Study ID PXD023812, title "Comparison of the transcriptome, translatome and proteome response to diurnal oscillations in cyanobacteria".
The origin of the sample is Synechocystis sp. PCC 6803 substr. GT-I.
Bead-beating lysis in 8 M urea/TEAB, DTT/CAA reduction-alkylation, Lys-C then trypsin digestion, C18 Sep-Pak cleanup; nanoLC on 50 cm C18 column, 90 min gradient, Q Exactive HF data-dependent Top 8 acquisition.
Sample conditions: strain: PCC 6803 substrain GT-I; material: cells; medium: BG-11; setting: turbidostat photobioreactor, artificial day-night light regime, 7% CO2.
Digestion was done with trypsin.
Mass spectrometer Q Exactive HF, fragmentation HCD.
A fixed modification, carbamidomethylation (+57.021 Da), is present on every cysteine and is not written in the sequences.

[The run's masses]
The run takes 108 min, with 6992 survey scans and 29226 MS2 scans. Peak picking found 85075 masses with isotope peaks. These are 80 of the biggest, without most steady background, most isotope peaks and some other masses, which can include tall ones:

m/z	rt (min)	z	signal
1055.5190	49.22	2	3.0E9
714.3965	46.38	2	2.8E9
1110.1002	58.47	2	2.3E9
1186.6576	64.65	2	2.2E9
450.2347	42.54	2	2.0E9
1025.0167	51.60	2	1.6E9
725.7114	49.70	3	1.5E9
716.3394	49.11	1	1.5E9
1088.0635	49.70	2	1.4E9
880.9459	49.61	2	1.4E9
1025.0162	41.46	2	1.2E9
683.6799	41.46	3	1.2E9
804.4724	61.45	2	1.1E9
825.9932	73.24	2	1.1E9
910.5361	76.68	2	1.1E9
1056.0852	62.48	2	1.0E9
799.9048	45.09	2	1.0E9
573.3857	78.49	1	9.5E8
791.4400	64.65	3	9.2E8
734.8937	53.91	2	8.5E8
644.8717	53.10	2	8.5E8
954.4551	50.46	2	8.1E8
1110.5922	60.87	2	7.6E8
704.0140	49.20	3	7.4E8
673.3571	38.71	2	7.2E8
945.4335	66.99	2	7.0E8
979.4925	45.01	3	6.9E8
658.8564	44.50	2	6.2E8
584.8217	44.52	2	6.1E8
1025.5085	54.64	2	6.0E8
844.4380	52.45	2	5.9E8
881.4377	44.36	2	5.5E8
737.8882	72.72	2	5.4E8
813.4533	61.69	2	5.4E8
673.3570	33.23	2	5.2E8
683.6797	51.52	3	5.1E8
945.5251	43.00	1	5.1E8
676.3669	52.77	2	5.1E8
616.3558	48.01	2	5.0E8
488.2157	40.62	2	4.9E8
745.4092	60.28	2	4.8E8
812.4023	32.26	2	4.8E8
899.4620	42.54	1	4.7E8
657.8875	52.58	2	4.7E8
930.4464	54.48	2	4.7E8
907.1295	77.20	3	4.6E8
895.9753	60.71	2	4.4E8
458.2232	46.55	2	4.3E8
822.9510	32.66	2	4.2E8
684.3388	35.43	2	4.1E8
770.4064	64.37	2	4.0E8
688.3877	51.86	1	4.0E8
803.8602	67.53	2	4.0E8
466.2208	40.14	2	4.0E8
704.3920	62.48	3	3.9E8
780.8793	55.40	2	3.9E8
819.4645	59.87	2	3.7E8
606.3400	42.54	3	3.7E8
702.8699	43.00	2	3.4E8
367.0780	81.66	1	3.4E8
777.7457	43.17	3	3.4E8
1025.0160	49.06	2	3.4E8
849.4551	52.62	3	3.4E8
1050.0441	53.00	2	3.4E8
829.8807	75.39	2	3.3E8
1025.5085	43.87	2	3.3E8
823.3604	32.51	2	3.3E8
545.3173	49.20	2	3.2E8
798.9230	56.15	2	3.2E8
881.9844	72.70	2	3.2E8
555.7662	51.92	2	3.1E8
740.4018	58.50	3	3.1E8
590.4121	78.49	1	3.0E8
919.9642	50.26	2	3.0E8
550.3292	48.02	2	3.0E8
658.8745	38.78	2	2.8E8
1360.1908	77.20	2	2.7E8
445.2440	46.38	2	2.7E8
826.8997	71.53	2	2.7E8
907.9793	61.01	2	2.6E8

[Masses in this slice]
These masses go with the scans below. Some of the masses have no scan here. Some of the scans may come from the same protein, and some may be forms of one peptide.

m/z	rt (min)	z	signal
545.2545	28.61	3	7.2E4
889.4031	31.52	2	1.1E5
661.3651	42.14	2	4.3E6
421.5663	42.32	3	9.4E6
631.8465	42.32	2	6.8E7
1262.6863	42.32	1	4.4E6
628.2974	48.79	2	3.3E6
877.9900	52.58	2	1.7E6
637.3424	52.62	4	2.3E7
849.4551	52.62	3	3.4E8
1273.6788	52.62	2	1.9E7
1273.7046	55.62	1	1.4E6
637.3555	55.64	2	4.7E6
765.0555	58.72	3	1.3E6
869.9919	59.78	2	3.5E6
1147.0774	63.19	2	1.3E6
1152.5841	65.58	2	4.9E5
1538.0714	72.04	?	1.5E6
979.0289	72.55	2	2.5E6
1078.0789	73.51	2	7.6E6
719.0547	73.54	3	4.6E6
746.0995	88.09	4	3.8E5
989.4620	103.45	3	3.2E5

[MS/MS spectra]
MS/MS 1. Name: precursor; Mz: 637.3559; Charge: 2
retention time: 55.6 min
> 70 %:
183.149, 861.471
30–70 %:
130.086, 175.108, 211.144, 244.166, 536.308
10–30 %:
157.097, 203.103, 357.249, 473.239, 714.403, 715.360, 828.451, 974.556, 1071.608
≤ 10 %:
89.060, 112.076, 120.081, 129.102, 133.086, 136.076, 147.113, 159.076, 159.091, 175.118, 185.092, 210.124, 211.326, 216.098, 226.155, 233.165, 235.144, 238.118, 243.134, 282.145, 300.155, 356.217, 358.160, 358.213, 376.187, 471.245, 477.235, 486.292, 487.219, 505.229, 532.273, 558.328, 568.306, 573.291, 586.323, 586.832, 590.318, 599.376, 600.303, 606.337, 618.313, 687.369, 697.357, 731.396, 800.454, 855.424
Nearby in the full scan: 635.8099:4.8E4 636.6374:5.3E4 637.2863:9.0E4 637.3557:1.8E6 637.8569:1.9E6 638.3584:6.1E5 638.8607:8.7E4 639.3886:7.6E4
Marked peaks: 120.08 [immonium F] | 129.10 [y1-H2O] | 130.09 [y1-NH3] | 147.11 [y1] | 175.11 [a2] | 183.15 [int PI-CO] | 185.09 [b2-H2O] | 203.10 [b2] | 211.14 [int PI] | 226.16 [y2-H2O] | 243.13 [int LE] | 244.17 [y2] | 282.15 [b3-H2O] | 300.16 [b3] | 356.22 [int LEL] | 357.25 [y3] | 358.16 [int DLE] | 358.21 [int PIF] | 376.19 [int IFD] | 471.25 [int DLEL] | 473.24 [int PIFD] | 486.29 [y4] | 505.23 [int FDLE] | 536.31 [y9²⁺] | 586.32 [int PIFDL] | 586.83 [y10²⁺] | 599.38 [y5] | 714.40 [y6] | 861.47 [y7] | 974.56 [y8] | 1071.61 [y9]
Assignment: TTPIFDLELPK
ID confidence: high, 99%

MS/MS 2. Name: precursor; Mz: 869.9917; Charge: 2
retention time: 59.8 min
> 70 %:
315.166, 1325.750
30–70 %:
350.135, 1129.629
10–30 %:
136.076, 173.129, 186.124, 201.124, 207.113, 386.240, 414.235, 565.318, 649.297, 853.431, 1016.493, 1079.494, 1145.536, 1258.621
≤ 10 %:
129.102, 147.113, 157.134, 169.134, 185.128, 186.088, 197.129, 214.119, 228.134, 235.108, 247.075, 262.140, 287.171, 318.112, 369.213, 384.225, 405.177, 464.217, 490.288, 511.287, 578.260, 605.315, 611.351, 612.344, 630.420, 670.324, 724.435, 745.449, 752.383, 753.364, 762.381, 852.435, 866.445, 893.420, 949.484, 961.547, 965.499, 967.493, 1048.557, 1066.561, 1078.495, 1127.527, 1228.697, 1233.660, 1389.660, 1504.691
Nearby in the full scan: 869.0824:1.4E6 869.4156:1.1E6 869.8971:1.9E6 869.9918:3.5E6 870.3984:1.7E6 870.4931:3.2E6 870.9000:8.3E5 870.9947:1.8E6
Marked peaks: 129.10 [y1-H2O] | 147.11 [y1] | 169.13 [int VP-CO] | 173.13 [a2] | 186.12 [int NV-CO] | 197.13 [int VP] | 201.12 [b2] | 214.12 [int NV] | 228.13 [int LN] | 287.17 [a3] | 315.17 [b3] | 386.24 [a4] | 414.24 [b4] | 511.29 [b5] | 565.32 [y11²⁺] | 630.42 [y6] | 745.45 [y7] | 1129.63 [y11] | 1228.70 [y12] | 1325.75 [y13]
Assignment: SLNVPVPGMVDAVTVLK
ID confidence: high, 99%

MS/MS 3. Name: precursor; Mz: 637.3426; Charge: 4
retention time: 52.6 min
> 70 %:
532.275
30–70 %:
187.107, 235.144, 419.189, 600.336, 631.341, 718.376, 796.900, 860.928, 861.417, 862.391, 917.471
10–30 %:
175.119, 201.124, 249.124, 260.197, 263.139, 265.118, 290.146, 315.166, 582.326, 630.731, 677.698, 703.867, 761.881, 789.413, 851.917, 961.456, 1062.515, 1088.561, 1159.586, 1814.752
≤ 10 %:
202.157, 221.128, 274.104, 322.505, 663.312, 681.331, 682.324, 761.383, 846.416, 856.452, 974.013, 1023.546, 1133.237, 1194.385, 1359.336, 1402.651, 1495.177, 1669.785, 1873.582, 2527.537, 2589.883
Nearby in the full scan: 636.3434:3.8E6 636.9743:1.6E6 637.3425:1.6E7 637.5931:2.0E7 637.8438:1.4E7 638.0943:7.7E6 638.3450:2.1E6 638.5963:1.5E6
Marked peaks: 187.11 [b2] | 260.20 [y2] | 274.10 [int SGE] | 315.17 [int VSQ] | 582.33 [y10²⁺] | 600.34 [b6] | 703.87 [y12²⁺] | 761.38 [y13²⁺] | 761.88 [y13²⁺ isotope] | 796.90 [y14²⁺] | 851.92 [y15-H2O²⁺] | 860.93 [y15²⁺] | 917.47 [y16²⁺] | 974.01 [y17²⁺] | 1023.55 [y18²⁺]
Assignment: SVVSQVILQADDQLRYPTSGELK
ID confidence: fairly high, 90%

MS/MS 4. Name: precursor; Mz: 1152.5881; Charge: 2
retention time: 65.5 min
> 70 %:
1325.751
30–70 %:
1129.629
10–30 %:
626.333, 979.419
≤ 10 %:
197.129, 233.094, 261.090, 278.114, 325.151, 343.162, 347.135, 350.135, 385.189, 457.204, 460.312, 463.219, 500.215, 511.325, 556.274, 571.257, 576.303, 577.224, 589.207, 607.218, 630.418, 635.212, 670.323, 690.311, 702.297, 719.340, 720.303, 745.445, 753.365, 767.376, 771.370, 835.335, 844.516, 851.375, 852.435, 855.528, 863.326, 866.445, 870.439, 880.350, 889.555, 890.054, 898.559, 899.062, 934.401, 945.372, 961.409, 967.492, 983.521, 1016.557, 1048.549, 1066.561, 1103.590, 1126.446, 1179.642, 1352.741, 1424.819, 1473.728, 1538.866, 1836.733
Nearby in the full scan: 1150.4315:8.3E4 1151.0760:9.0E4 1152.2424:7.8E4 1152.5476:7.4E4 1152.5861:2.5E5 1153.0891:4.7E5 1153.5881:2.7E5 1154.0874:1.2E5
Marked peaks: 197.13 [int VP] | 233.09 [a2] | 261.09 [b2] | 278.11 [int YN] | 325.15 [int NS(fo)L-H2O] | 343.16 [int NS(fo)L] | 385.19 [int VPGM] | 457.20 [int NS(fo)LN] | 460.31 [y4] | 500.22 [int PGMVD] | 571.26 [int PGMVDA] | 630.42 [y6] | 635.21 [b5-H2O] | 745.45 [y7] | 844.52 [y8] | 863.33 [b7-NH3] | 880.35 [b7] | 961.41 [b8-H2O] | 979.42 [b8] | 1129.63 [y11] | 1325.75 [y13] | 1424.82 [y14] | 1538.87 [y15]
Assignment: EMYNS(fo)LNVPVPGMVDAVTVLK
ID confidence: very low, 30%
Lower-ranked matches: (fo)-EMYNSLNVPVPGMVDAVTVLK (very low, 10%); something unlisted (low, 60%)
Too few site-determining ions to place the modification firmly.

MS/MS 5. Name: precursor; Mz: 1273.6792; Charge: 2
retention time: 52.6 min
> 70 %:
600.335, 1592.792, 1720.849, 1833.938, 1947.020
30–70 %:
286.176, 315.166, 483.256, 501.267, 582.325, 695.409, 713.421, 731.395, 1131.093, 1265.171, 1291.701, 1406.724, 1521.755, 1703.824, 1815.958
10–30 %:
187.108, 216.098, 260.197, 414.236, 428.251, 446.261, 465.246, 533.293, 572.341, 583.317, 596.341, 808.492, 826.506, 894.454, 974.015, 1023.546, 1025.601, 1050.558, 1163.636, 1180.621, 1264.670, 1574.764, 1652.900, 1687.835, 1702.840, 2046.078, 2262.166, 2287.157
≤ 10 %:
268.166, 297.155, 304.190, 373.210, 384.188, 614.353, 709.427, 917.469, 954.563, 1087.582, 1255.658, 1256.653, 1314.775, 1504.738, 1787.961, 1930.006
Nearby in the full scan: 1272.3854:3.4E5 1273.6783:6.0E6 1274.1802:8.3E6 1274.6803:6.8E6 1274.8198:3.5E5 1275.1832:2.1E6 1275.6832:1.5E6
The same neutral mass as scan 3, at another charge and at about the same time. Shared peaks include that scan's b2, b6, y2, y16²⁺, y17²⁺ and y18²⁺.
Marked peaks: 187.11 [b2] | 216.10 [int SQ] | 260.20 [y2] | 268.17 [b3-H2O] | 286.18 [b3] | 297.16 [int VSQ-H2O] | 315.17 [int VSQ] | 373.21 [b4] | 414.24 [int VVSQ] | 428.25 [y4-H2O] | 446.26 [y4] | 483.26 [b5-H2O] | 501.27 [b5] | 533.29 [y5] | 572.34 [a6] | 582.33 [b6-H2O] | 600.34 [b6] | 695.41 [b7-H2O] | 713.42 [b7] | 731.40 [y7] | 808.49 [b8-H2O] | 826.51 [b8] | 894.45 [y8] | 917.47 [y16²⁺] | 954.56 [b9] | 974.02 [y17²⁺] | 1023.55 [y18²⁺] | 1025.60 [b10] | 1050.56 [y9] | 1087.58 [y19²⁺] | 1131.09 [y20²⁺] | 1163.64 [y10] | 1180.62 [y21²⁺] | 1255.66 [b12] | 1264.67 [parent-H2O²⁺] | 1265.17 [parent-NH3²⁺] | 1291.70 [y11] | 1406.72 [y12] | 1504.74 [y13-NH3] | 1521.76 [y13] | 1592.79 [y14] | 1652.90 [b15] | 1702.84 [y15-H2O] | 1703.82 [y15-NH3] | 1720.85 [y15] | 1787.96 [a16] | 1815.96 [b16] | 1833.94 [y16] | 1930.01 [y17-NH3] | 1947.02 [y17] | 2046.08 [y18] | 2287.16 [b21]
Assignment: SVVSQVILQADDQLRYPTSGELK
ID confidence: high, 99%

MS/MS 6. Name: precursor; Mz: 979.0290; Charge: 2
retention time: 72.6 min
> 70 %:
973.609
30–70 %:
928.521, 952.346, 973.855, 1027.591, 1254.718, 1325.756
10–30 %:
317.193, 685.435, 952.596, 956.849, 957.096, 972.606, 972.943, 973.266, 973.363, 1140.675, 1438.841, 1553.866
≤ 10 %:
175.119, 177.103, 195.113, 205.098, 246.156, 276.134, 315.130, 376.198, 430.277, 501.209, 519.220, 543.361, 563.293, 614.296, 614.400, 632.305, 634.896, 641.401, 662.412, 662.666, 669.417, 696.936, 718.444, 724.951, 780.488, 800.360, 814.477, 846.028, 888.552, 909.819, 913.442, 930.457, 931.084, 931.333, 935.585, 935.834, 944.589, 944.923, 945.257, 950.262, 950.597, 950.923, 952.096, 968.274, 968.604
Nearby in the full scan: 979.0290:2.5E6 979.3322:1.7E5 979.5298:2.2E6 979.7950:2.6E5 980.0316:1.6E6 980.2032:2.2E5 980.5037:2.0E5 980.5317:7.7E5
Marked peaks: 175.12 [y1] | 177.10 [a2] | 205.10 [b2] | 246.16 [y2] | 276.13 [b3] | 315.13 [int NEA] | 317.19 [y3] | 430.28 [y4] | 501.21 [b6-H2O] | 519.22 [b6] | 543.36 [y5] | 614.30 [b7-H2O] | 614.40 [y6] | 632.31 [b7] | 685.44 [y7] | 800.36 [b9-NH3] | 814.48 [y8] | 913.44 [b10-NH3] | 928.52 [y9] | 1027.59 [y10] | 1140.68 [y11] | 1254.72 [y12] | 1325.76 [y13] | 1438.84 [y14] | 1553.87 [y15]
Assignment: GFAGADLANLVNEAALLAAR
ID confidence: high, 99%

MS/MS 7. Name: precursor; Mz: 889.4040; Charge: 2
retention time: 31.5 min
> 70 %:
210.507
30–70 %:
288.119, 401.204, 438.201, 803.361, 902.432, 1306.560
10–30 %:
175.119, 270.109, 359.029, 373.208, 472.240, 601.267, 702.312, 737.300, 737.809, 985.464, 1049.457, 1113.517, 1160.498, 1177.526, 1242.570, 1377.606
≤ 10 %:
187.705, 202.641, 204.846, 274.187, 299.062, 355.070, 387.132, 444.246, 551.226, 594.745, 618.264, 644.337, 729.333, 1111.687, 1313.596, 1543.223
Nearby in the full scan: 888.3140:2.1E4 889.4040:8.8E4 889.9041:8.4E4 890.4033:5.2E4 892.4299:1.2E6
Marked peaks: 270.11 [b3-H2O] | 288.12 [b3] | 373.21 [a4] | 401.20 [b4] | 438.20 [y4] | 444.25 [a5] | 472.24 [b5] | 601.27 [y5] | 702.31 [y6] | 729.33 [b7] | 803.36 [y7] | 902.43 [y8] | 985.46 [y9-CH4SO] | 1049.46 [y9] | 1113.52 [y10-CH4SO] | 1160.50 [b11-NH3] | 1177.53 [b11] | 1242.57 [y11-CH4SO] | 1306.56 [y11] | 1313.60 [y12-CH4SO] | 1377.61 [y12]
Assignment: ATDLAEQM(ox)VTTYGM(ox)SK
ID confidence: high, 99%

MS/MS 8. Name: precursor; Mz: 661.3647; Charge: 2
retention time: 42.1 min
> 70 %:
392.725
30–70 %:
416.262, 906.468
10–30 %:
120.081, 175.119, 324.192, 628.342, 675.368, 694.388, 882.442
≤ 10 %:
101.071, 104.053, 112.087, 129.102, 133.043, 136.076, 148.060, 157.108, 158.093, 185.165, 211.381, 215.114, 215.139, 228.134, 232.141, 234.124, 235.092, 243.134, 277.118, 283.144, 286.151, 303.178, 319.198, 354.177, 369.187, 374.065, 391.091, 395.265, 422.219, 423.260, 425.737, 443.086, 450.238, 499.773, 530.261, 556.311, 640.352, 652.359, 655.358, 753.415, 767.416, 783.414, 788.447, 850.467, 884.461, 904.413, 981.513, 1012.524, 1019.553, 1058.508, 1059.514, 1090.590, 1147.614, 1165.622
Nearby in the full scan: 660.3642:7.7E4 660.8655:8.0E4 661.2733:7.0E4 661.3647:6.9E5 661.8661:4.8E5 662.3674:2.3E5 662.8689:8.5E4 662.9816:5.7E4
Marked peaks: 101.07 [immonium Q] | 112.09 [immonium R-NH3] | 157.11 [y1-H2O] | 158.09 [y1-NH3] | 175.12 [y1] | 215.11 [y2-NH3] | 232.14 [y2] | 286.15 [y3-NH3] | 303.18 [y3] | 324.19 [b3] | 369.19 [int DRP] | 392.73 [y7²⁺] | 395.27 [a4] | 416.26 [y4] | 423.26 [b4] | 450.24 [y8²⁺] | 499.77 [y9²⁺] | 556.31 [y10²⁺] | 628.34 [y6] | 652.36 [parent-H2O²⁺] | 694.39 [b6] | 767.42 [y7-NH3] | 882.44 [y8-NH3] | 906.47 [b8] | 981.51 [y9-NH3] | 1019.55 [b9] | 1090.59 [b10] | 1147.61 [b11]
Assignment: (pyro)-QVLVDRPDLAGR
ID confidence: high, 99%

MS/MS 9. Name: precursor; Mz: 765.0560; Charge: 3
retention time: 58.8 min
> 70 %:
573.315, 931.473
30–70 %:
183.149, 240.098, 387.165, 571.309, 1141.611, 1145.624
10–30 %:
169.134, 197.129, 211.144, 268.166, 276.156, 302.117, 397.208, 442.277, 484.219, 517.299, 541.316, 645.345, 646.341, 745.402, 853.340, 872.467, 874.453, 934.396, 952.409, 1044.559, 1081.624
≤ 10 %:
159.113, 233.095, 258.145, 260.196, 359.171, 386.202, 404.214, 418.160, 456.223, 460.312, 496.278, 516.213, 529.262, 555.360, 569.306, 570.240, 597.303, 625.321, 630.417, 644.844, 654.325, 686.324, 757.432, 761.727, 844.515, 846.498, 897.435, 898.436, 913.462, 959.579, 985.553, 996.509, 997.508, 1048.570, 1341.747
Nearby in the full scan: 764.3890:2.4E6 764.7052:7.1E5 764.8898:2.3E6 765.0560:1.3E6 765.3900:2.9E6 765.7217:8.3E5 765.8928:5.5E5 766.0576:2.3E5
Marked peaks: 233.10 [a2] | 260.20 [y2] | 302.12 [int PGM(ox)] | 460.31 [y4] | 496.28 [y9²⁺] | 516.21 [int PGM(ox)VD] | 541.32 [y11-CH4SO²⁺] | 573.32 [y11²⁺] | 597.30 [int PVPGM(ox)V] | 630.42 [y6] | 844.52 [y8] | 853.34 [b7] | 934.40 [b8-H2O] | 952.41 [b8] | 1048.57 [y10] | 1081.62 [y11-CH4SO] | 1145.62 [y11] | 1341.75 [y13]
Assignment: EMYN(deam)SLNVPVPGM(ox)VDAVTVLK
ID confidence: low, 45%
Lower-ranked matches: EMYNSLN(deam)VPVPGM(ox)VDAVTVLK (low, 45%); something unlisted (very low, 10%)
Too few site-determining ions to place the modification firmly.

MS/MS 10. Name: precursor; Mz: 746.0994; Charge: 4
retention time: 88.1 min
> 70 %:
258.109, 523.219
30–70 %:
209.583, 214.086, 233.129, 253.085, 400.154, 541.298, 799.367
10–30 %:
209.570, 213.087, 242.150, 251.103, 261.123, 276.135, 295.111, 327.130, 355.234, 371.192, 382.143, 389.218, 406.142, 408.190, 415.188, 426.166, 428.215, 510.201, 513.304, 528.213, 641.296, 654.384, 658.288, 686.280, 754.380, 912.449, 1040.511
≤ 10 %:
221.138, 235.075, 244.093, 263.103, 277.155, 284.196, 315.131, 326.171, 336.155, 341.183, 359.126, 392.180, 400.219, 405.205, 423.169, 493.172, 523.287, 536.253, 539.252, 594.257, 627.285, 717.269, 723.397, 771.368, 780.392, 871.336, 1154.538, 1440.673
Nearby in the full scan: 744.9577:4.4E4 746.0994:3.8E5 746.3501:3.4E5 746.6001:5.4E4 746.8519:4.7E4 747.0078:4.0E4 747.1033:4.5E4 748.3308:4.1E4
Marked peaks: 235.08 [y2-H2O] | 242.15 [int ALG] | 253.09 [y2] | 258.11 [b3] | 284.20 [int LGL] | 315.13 [int ANE] | 336.16 [y3-CH4SO] | 355.23 [int IIQ] | 371.19 [b4] | 382.14 [y3-H2O] | 389.22 [int IQF] | 392.18 [int DYI] | 400.15 [y3] | 400.22 [a5] | 408.19 [int PYF] | 423.17 [int QFM(ox)] | 426.17 [int YFD] | 428.22 [b5] | 510.20 [y4-H2O] | 513.30 [a6] | 523.22 [int PYFD] | 523.29 [b6-H2O] | 528.21 [y4] | 536.25 [int IQFM(ox)] | 539.25 [int FDYI] | 541.30 [b6] | 641.30 [y5] | 654.38 [b7] | 686.28 [int PYFDY] | 723.40 [b8-H2O] | 754.38 [y6] | 799.37 [int PYFDYI]
Assignment: DAALGLLSAEDANETAPYFDYIIQFM(ox)S
ID confidence: fairly high, 90%

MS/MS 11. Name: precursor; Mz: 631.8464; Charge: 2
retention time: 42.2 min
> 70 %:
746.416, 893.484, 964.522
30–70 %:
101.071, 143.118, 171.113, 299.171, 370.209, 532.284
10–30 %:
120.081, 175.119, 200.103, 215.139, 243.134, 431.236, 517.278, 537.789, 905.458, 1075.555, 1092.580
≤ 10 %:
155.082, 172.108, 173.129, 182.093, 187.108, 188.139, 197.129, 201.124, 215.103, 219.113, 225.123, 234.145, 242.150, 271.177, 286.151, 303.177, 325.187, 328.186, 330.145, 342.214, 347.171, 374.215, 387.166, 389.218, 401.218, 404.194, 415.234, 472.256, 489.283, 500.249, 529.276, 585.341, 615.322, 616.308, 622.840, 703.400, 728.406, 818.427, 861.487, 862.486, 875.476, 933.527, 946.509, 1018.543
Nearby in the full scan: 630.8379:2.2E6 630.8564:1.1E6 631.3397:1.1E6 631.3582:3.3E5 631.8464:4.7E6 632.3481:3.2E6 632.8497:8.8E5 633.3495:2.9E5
Marked peaks: 101.07 [immonium Q] | 120.08 [immonium F] | 143.12 [a2] | 171.11 [b2] | 172.11 [int QA-CO] | 175.12 [y1] | 197.13 [int LT-H2O] | 200.10 [int QA] | 215.14 [int LT] | 219.11 [int AF] | 242.15 [int IQ] | 271.18 [a3] | 286.15 [y2-NH3] | 299.17 [b3] | 303.18 [y2] | 342.21 [a4] | 347.17 [int QAF] | 370.21 [b4] | 374.22 [y3] | 431.24 [y4] | 489.28 [a5] | 500.25 [b5-NH3] | 517.28 [b5] | 532.28 [y5] | 537.79 [y10-H2O²⁺] | 615.32 [y6-H2O] | 616.31 [y6-NH3] | 622.84 [parent-H2O²⁺] | 728.41 [y7-H2O] | 746.42 [y7] | 875.48 [y8-H2O] | 893.48 [y8] | 946.51 [y9-H2O] | 964.52 [y9] | 1075.56 [y10-NH3] | 1092.58 [y10]
Assignment: GIQAFLTTGAQR
ID confidence: high, 99%

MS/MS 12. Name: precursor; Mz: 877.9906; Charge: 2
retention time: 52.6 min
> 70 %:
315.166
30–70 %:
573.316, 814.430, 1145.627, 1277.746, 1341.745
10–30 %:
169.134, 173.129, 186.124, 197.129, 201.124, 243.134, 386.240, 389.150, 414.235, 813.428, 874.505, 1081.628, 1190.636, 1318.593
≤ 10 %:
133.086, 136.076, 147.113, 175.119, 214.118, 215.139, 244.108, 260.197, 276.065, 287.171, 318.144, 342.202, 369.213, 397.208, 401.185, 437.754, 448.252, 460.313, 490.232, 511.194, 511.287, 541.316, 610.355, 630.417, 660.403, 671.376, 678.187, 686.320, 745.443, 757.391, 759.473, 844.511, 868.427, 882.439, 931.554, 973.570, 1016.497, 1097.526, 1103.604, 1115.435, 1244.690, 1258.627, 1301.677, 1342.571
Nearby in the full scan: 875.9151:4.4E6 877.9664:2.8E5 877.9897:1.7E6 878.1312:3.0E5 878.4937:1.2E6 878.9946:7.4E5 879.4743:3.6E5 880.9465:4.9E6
Relative to scan 2, this peptide measures about 16.00 Da heavier. Recurring here: scan 2's b2, b3, b4, b5, y1, y6 and y7. Moved by the same mass, divided by the ion's charge: that scan's y11 to 1145.63, y11²⁺ to 573.32, y12 to 1244.69, y13 to 1341.75.
Marked peaks: 147.11 [y1] | 169.13 [int VP-CO] | 173.13 [a2] | 186.12 [int NV-CO] | 197.13 [int VP] | 201.12 [b2] | 214.12 [int NV] | 260.20 [y2] | 287.17 [a3] | 315.17 [b3] | 386.24 [a4] | 397.21 [b4-NH3] | 401.19 [int VPGM(ox)] | 414.24 [b4] | 460.31 [y4] | 511.29 [b5] | 541.32 [y11-CH4SO²⁺] | 573.32 [y11²⁺] | 610.36 [b6] | 630.42 [y6] | 671.38 [y13²⁺] | 745.44 [y7] | 844.51 [y8] | 1081.63 [y11-CH4SO] | 1145.63 [y11] | 1244.69 [y12] | 1277.75 [y13-CH4SO] | 1341.75 [y13]
Assignment: SLNVPVPGM(ox)VDAVTVLK
ID confidence: high, 98%

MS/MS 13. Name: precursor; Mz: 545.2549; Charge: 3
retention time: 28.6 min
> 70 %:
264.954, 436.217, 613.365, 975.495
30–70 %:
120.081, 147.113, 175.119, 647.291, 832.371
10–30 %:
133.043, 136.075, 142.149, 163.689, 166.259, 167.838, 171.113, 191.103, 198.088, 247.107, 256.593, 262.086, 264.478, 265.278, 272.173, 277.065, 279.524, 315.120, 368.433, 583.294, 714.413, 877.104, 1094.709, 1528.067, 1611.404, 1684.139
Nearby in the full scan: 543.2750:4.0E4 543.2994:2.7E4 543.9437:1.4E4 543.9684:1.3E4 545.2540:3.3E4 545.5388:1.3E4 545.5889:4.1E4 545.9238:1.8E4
Marked peaks: 120.08 [immonium F] | 175.12 [y1] | 272.17 [y2] | 583.29 [y6-CH4SO] | 647.29 [y6] | 832.37 [y8]
Assignment: GQQNNFLGQGM(ox)GNPR
ID confidence: fairly high, 90%

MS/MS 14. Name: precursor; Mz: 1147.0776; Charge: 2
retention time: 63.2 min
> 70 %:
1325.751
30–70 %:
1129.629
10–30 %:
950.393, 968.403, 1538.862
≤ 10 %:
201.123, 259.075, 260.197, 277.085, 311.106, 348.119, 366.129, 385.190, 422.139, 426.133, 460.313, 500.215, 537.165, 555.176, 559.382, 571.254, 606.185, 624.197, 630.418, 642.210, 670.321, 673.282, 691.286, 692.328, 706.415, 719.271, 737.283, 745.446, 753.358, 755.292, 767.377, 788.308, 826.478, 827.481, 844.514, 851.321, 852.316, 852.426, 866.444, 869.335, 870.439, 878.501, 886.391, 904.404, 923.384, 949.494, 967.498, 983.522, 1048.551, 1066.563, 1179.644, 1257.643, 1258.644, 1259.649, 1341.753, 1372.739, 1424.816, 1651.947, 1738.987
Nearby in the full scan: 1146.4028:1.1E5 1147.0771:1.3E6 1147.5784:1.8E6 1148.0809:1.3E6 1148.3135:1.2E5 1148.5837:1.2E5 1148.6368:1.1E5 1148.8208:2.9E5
Relative to scan 12, this peptide measures about 538.17 Da heavier. Recurring here: that scan's y2, y4, y6, y7 and y8.
Marked peaks: 201.12 [int SL] | 259.08 [b2-H2O] | 260.20 [y2] | 277.09 [b2] | 311.11 [int M(ox)Y] | 348.12 [int YN(deam)S-H2O] | 366.13 [int YN(deam)S] | 385.19 [int VPGM] | 422.14 [b3-H2O] | 426.13 [int M(ox)YN(deam)] | 460.31 [y4] | 500.22 [int PGMVD] | 537.17 [b4-H2O] | 555.18 [b4] | 559.38 [y5] | 571.25 [int PGMVDA] | 624.20 [b5-H2O] | 630.42 [y6] | 642.21 [b5] | 737.28 [b6-H2O] | 745.45 [y7] | 755.29 [b6] | 826.48 [y16²⁺] | 827.48 [y8-NH3] | 844.51 [y8] | 851.32 [b7-H2O] | 852.32 [b7-NH3] | 869.34 [b7] | 904.40 [b8-CH4SO] | 950.39 [b8-H2O] | 968.40 [b8] | 1129.63 [y11] | 1325.75 [y13] | 1424.82 [y14] | 1538.86 [y15] | 1651.95 [y16] | 1738.99 [y17]
Assignment: EM(ox)YN(deam)SLNVPVPGMVDAVTVLK
ID confidence: high, 99%

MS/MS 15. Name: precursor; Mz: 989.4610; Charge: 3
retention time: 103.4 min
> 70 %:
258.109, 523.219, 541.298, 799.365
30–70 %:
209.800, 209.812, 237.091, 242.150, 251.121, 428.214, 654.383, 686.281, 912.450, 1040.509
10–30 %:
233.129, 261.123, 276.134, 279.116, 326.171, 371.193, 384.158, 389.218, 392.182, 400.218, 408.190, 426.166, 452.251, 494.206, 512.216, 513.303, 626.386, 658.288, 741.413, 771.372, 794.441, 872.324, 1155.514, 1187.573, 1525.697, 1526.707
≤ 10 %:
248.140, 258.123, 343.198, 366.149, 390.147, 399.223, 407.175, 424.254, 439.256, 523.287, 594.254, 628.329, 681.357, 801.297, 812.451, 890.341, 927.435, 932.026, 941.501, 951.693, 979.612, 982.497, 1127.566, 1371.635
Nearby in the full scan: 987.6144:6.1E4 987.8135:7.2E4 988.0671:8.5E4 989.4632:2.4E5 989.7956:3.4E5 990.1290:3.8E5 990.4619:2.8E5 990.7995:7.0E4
Compared with scan 10, the neutral mass is about 15.01 Da lighter. Recurring here: that scan's b3, b4, b5, b6 and b7.
Marked peaks: 237.09 [y2] | 242.15 [int ALG] | 258.11 [b3] | 343.20 [a4] | 366.15 [y3-H2O] | 371.19 [b4] | 384.16 [y3] | 389.22 [int IQF] | 392.18 [int DYI] | 400.22 [a5] | 407.18 [int QFM] | 408.19 [int PYF] | 426.17 [int YFD] | 428.21 [b5] | 494.21 [y4-H2O] | 512.22 [y4] | 513.30 [a6] | 523.22 [int PYFD] | 523.29 [b6-H2O] | 541.30 [b6] | 626.39 [a7] | 654.38 [b7] | 686.28 [int PYFDY] | 741.41 [b8] | 794.44 [b9-H2O] | 799.37 [int PYFDYI] | 812.45 [b9] | 927.44 [y25³⁺] | 941.50 [b10] | 1127.57 [b12] | 1371.64 [b14] | 1525.70 [b16-H2O] | 1526.71 [b16-H2O isotope]
Assignment: DAALGLLSAEDAN(deam)ETAPYFDYIIQFMS
ID confidence: fairly high, 95%

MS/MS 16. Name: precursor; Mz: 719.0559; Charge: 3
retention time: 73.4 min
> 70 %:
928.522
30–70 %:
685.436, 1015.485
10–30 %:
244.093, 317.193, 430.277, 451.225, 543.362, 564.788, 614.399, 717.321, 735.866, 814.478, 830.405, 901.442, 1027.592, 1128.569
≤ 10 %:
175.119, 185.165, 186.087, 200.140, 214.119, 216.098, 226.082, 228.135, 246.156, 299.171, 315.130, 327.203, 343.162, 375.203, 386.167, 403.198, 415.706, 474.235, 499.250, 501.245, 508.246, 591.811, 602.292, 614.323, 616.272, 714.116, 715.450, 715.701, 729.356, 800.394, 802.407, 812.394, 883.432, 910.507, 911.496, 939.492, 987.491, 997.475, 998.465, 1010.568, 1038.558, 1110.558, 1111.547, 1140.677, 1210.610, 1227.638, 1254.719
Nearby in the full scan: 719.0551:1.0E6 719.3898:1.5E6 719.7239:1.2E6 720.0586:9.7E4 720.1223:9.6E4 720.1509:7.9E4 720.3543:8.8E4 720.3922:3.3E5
Against scan 6, the neutral mass is about 198.10 Da heavier. Recurring here: that scan's y5, y6, y7, y8, y9, y10, y11 and y12. Moved by the same mass: scan 6's b2 to 403.20 (b4 here), b3 to 474.24 (b5 here), b6 to 717.32 (b8 here), b7 to 830.41 (b9 here).
Marked peaks: 175.12 [y1] | 186.09 [int AN] | 214.12 [int VN] | 216.10 [int NE-CO] | 226.08 [int NE-H2O] | 228.14 [a3] | 244.09 [int NE] | 246.16 [y2] | 299.17 [int LAN] | 315.13 [int NEA] | 317.19 [y3] | 327.20 [int NLV] | 343.16 [int VNE] | 375.20 [a4] | 386.17 [int NEAA] | 403.20 [b4] | 430.28 [y4] | 474.24 [b5] | 501.25 [int PGFAGA] | 543.36 [y5] | 602.29 [b7] | 614.40 [y6] | 685.44 [y7] | 717.32 [b8] | 802.41 [a9] | 812.39 [b9-H2O] | 814.48 [y8] | 830.41 [b9] | 883.43 [b10-H2O] | 901.44 [b10] | 910.51 [y9-H2O] | 911.50 [y9-NH3] | 928.52 [y9] | 987.49 [a11] | 997.48 [b11-H2O] | 998.47 [b11-NH3] | 1010.57 [y10-NH3] | 1015.49 [b11] | 1027.59 [y10] | 1110.56 [b12-H2O] | 1111.55 [b12-NH3] | 1128.57 [b12] | 1140.68 [y11] | 1210.61 [b13-NH3] | 1227.64 [b13] | 1254.72 [y12]
Assignment: TPGFAGADLANLVNEAALLAAR
ID confidence: fairly high, 90%
Lower-ranked matches: PTGFAGADLANLVNEAALLAAR (very low, 5%)
Two adjacent residues could be the other way round.

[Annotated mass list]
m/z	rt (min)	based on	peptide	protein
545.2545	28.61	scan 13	GQQNNFLGQGM(ox)GNPR	ftsH4
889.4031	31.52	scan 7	ATDLAEQM(ox)VTTYGM(ox)SK	ftsH4
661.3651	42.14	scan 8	(pyro)-QVLVDRPDLAGR	ftsH4
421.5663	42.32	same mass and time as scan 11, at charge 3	GIQAFLTTGAQR	apcD
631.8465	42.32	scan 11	GIQAFLTTGAQR	apcD
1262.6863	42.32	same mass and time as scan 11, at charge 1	GIQAFLTTGAQR	apcD
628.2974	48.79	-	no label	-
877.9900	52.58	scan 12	SLNVPVPGM(ox)VDAVTVLK	apcD
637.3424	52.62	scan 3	SVVSQVILQADDQLRYPTSGELK	apcD
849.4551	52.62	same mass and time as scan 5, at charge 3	SVVSQVILQADDQLRYPTSGELK	apcD
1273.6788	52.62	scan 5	SVVSQVILQADDQLRYPTSGELK	apcD
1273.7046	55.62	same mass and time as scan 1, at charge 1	TTPIFDLELPK	ftsH4
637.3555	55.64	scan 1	TTPIFDLELPK	ftsH4
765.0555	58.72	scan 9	EMYN(deam)SLNVPVPGM(ox)VDAVTVLK (site uncertain)	apcD
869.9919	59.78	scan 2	SLNVPVPGMVDAVTVLK	apcD
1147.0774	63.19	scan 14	EM(ox)YN(deam)SLNVPVPGMVDAVTVLK	apcD
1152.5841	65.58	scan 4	EMYNS(fo)LNVPVPGMVDAVTVLK (only a guess)	apcD, if the peptide is right
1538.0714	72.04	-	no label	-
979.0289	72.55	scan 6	GFAGADLANLVNEAALLAAR	ftsH4
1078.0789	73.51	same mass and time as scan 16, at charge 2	TPGFAGADLANLVNEAALLAAR	ftsH4
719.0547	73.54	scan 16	TPGFAGADLANLVNEAALLAAR	ftsH4
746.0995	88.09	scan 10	DAALGLLSAEDANETAPYFDYIIQFM(ox)S	apcD
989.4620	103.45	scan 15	DAALGLLSAEDAN(deam)ETAPYFDYIIQFMS	apcD

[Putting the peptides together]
- Scans 1, 6, 7, 8, 13 and 16: 6 peptides of ATP-dependent zinc metalloprotease FtsH 4 (ftsH4, P73437). These scans cover residues 90-100, 340-351, 377-398, 519-534 and 544-558 of its 628 residues.
- Scans 2, 3, 5, 9, 10, 11, 12, 14 and 15: 5 peptides of Allophycocyanin subunit alpha-B (apcD, P72870). These scans cover residues 2-36 and 114-161 of its 161 residues. Scan 4 may belong here too.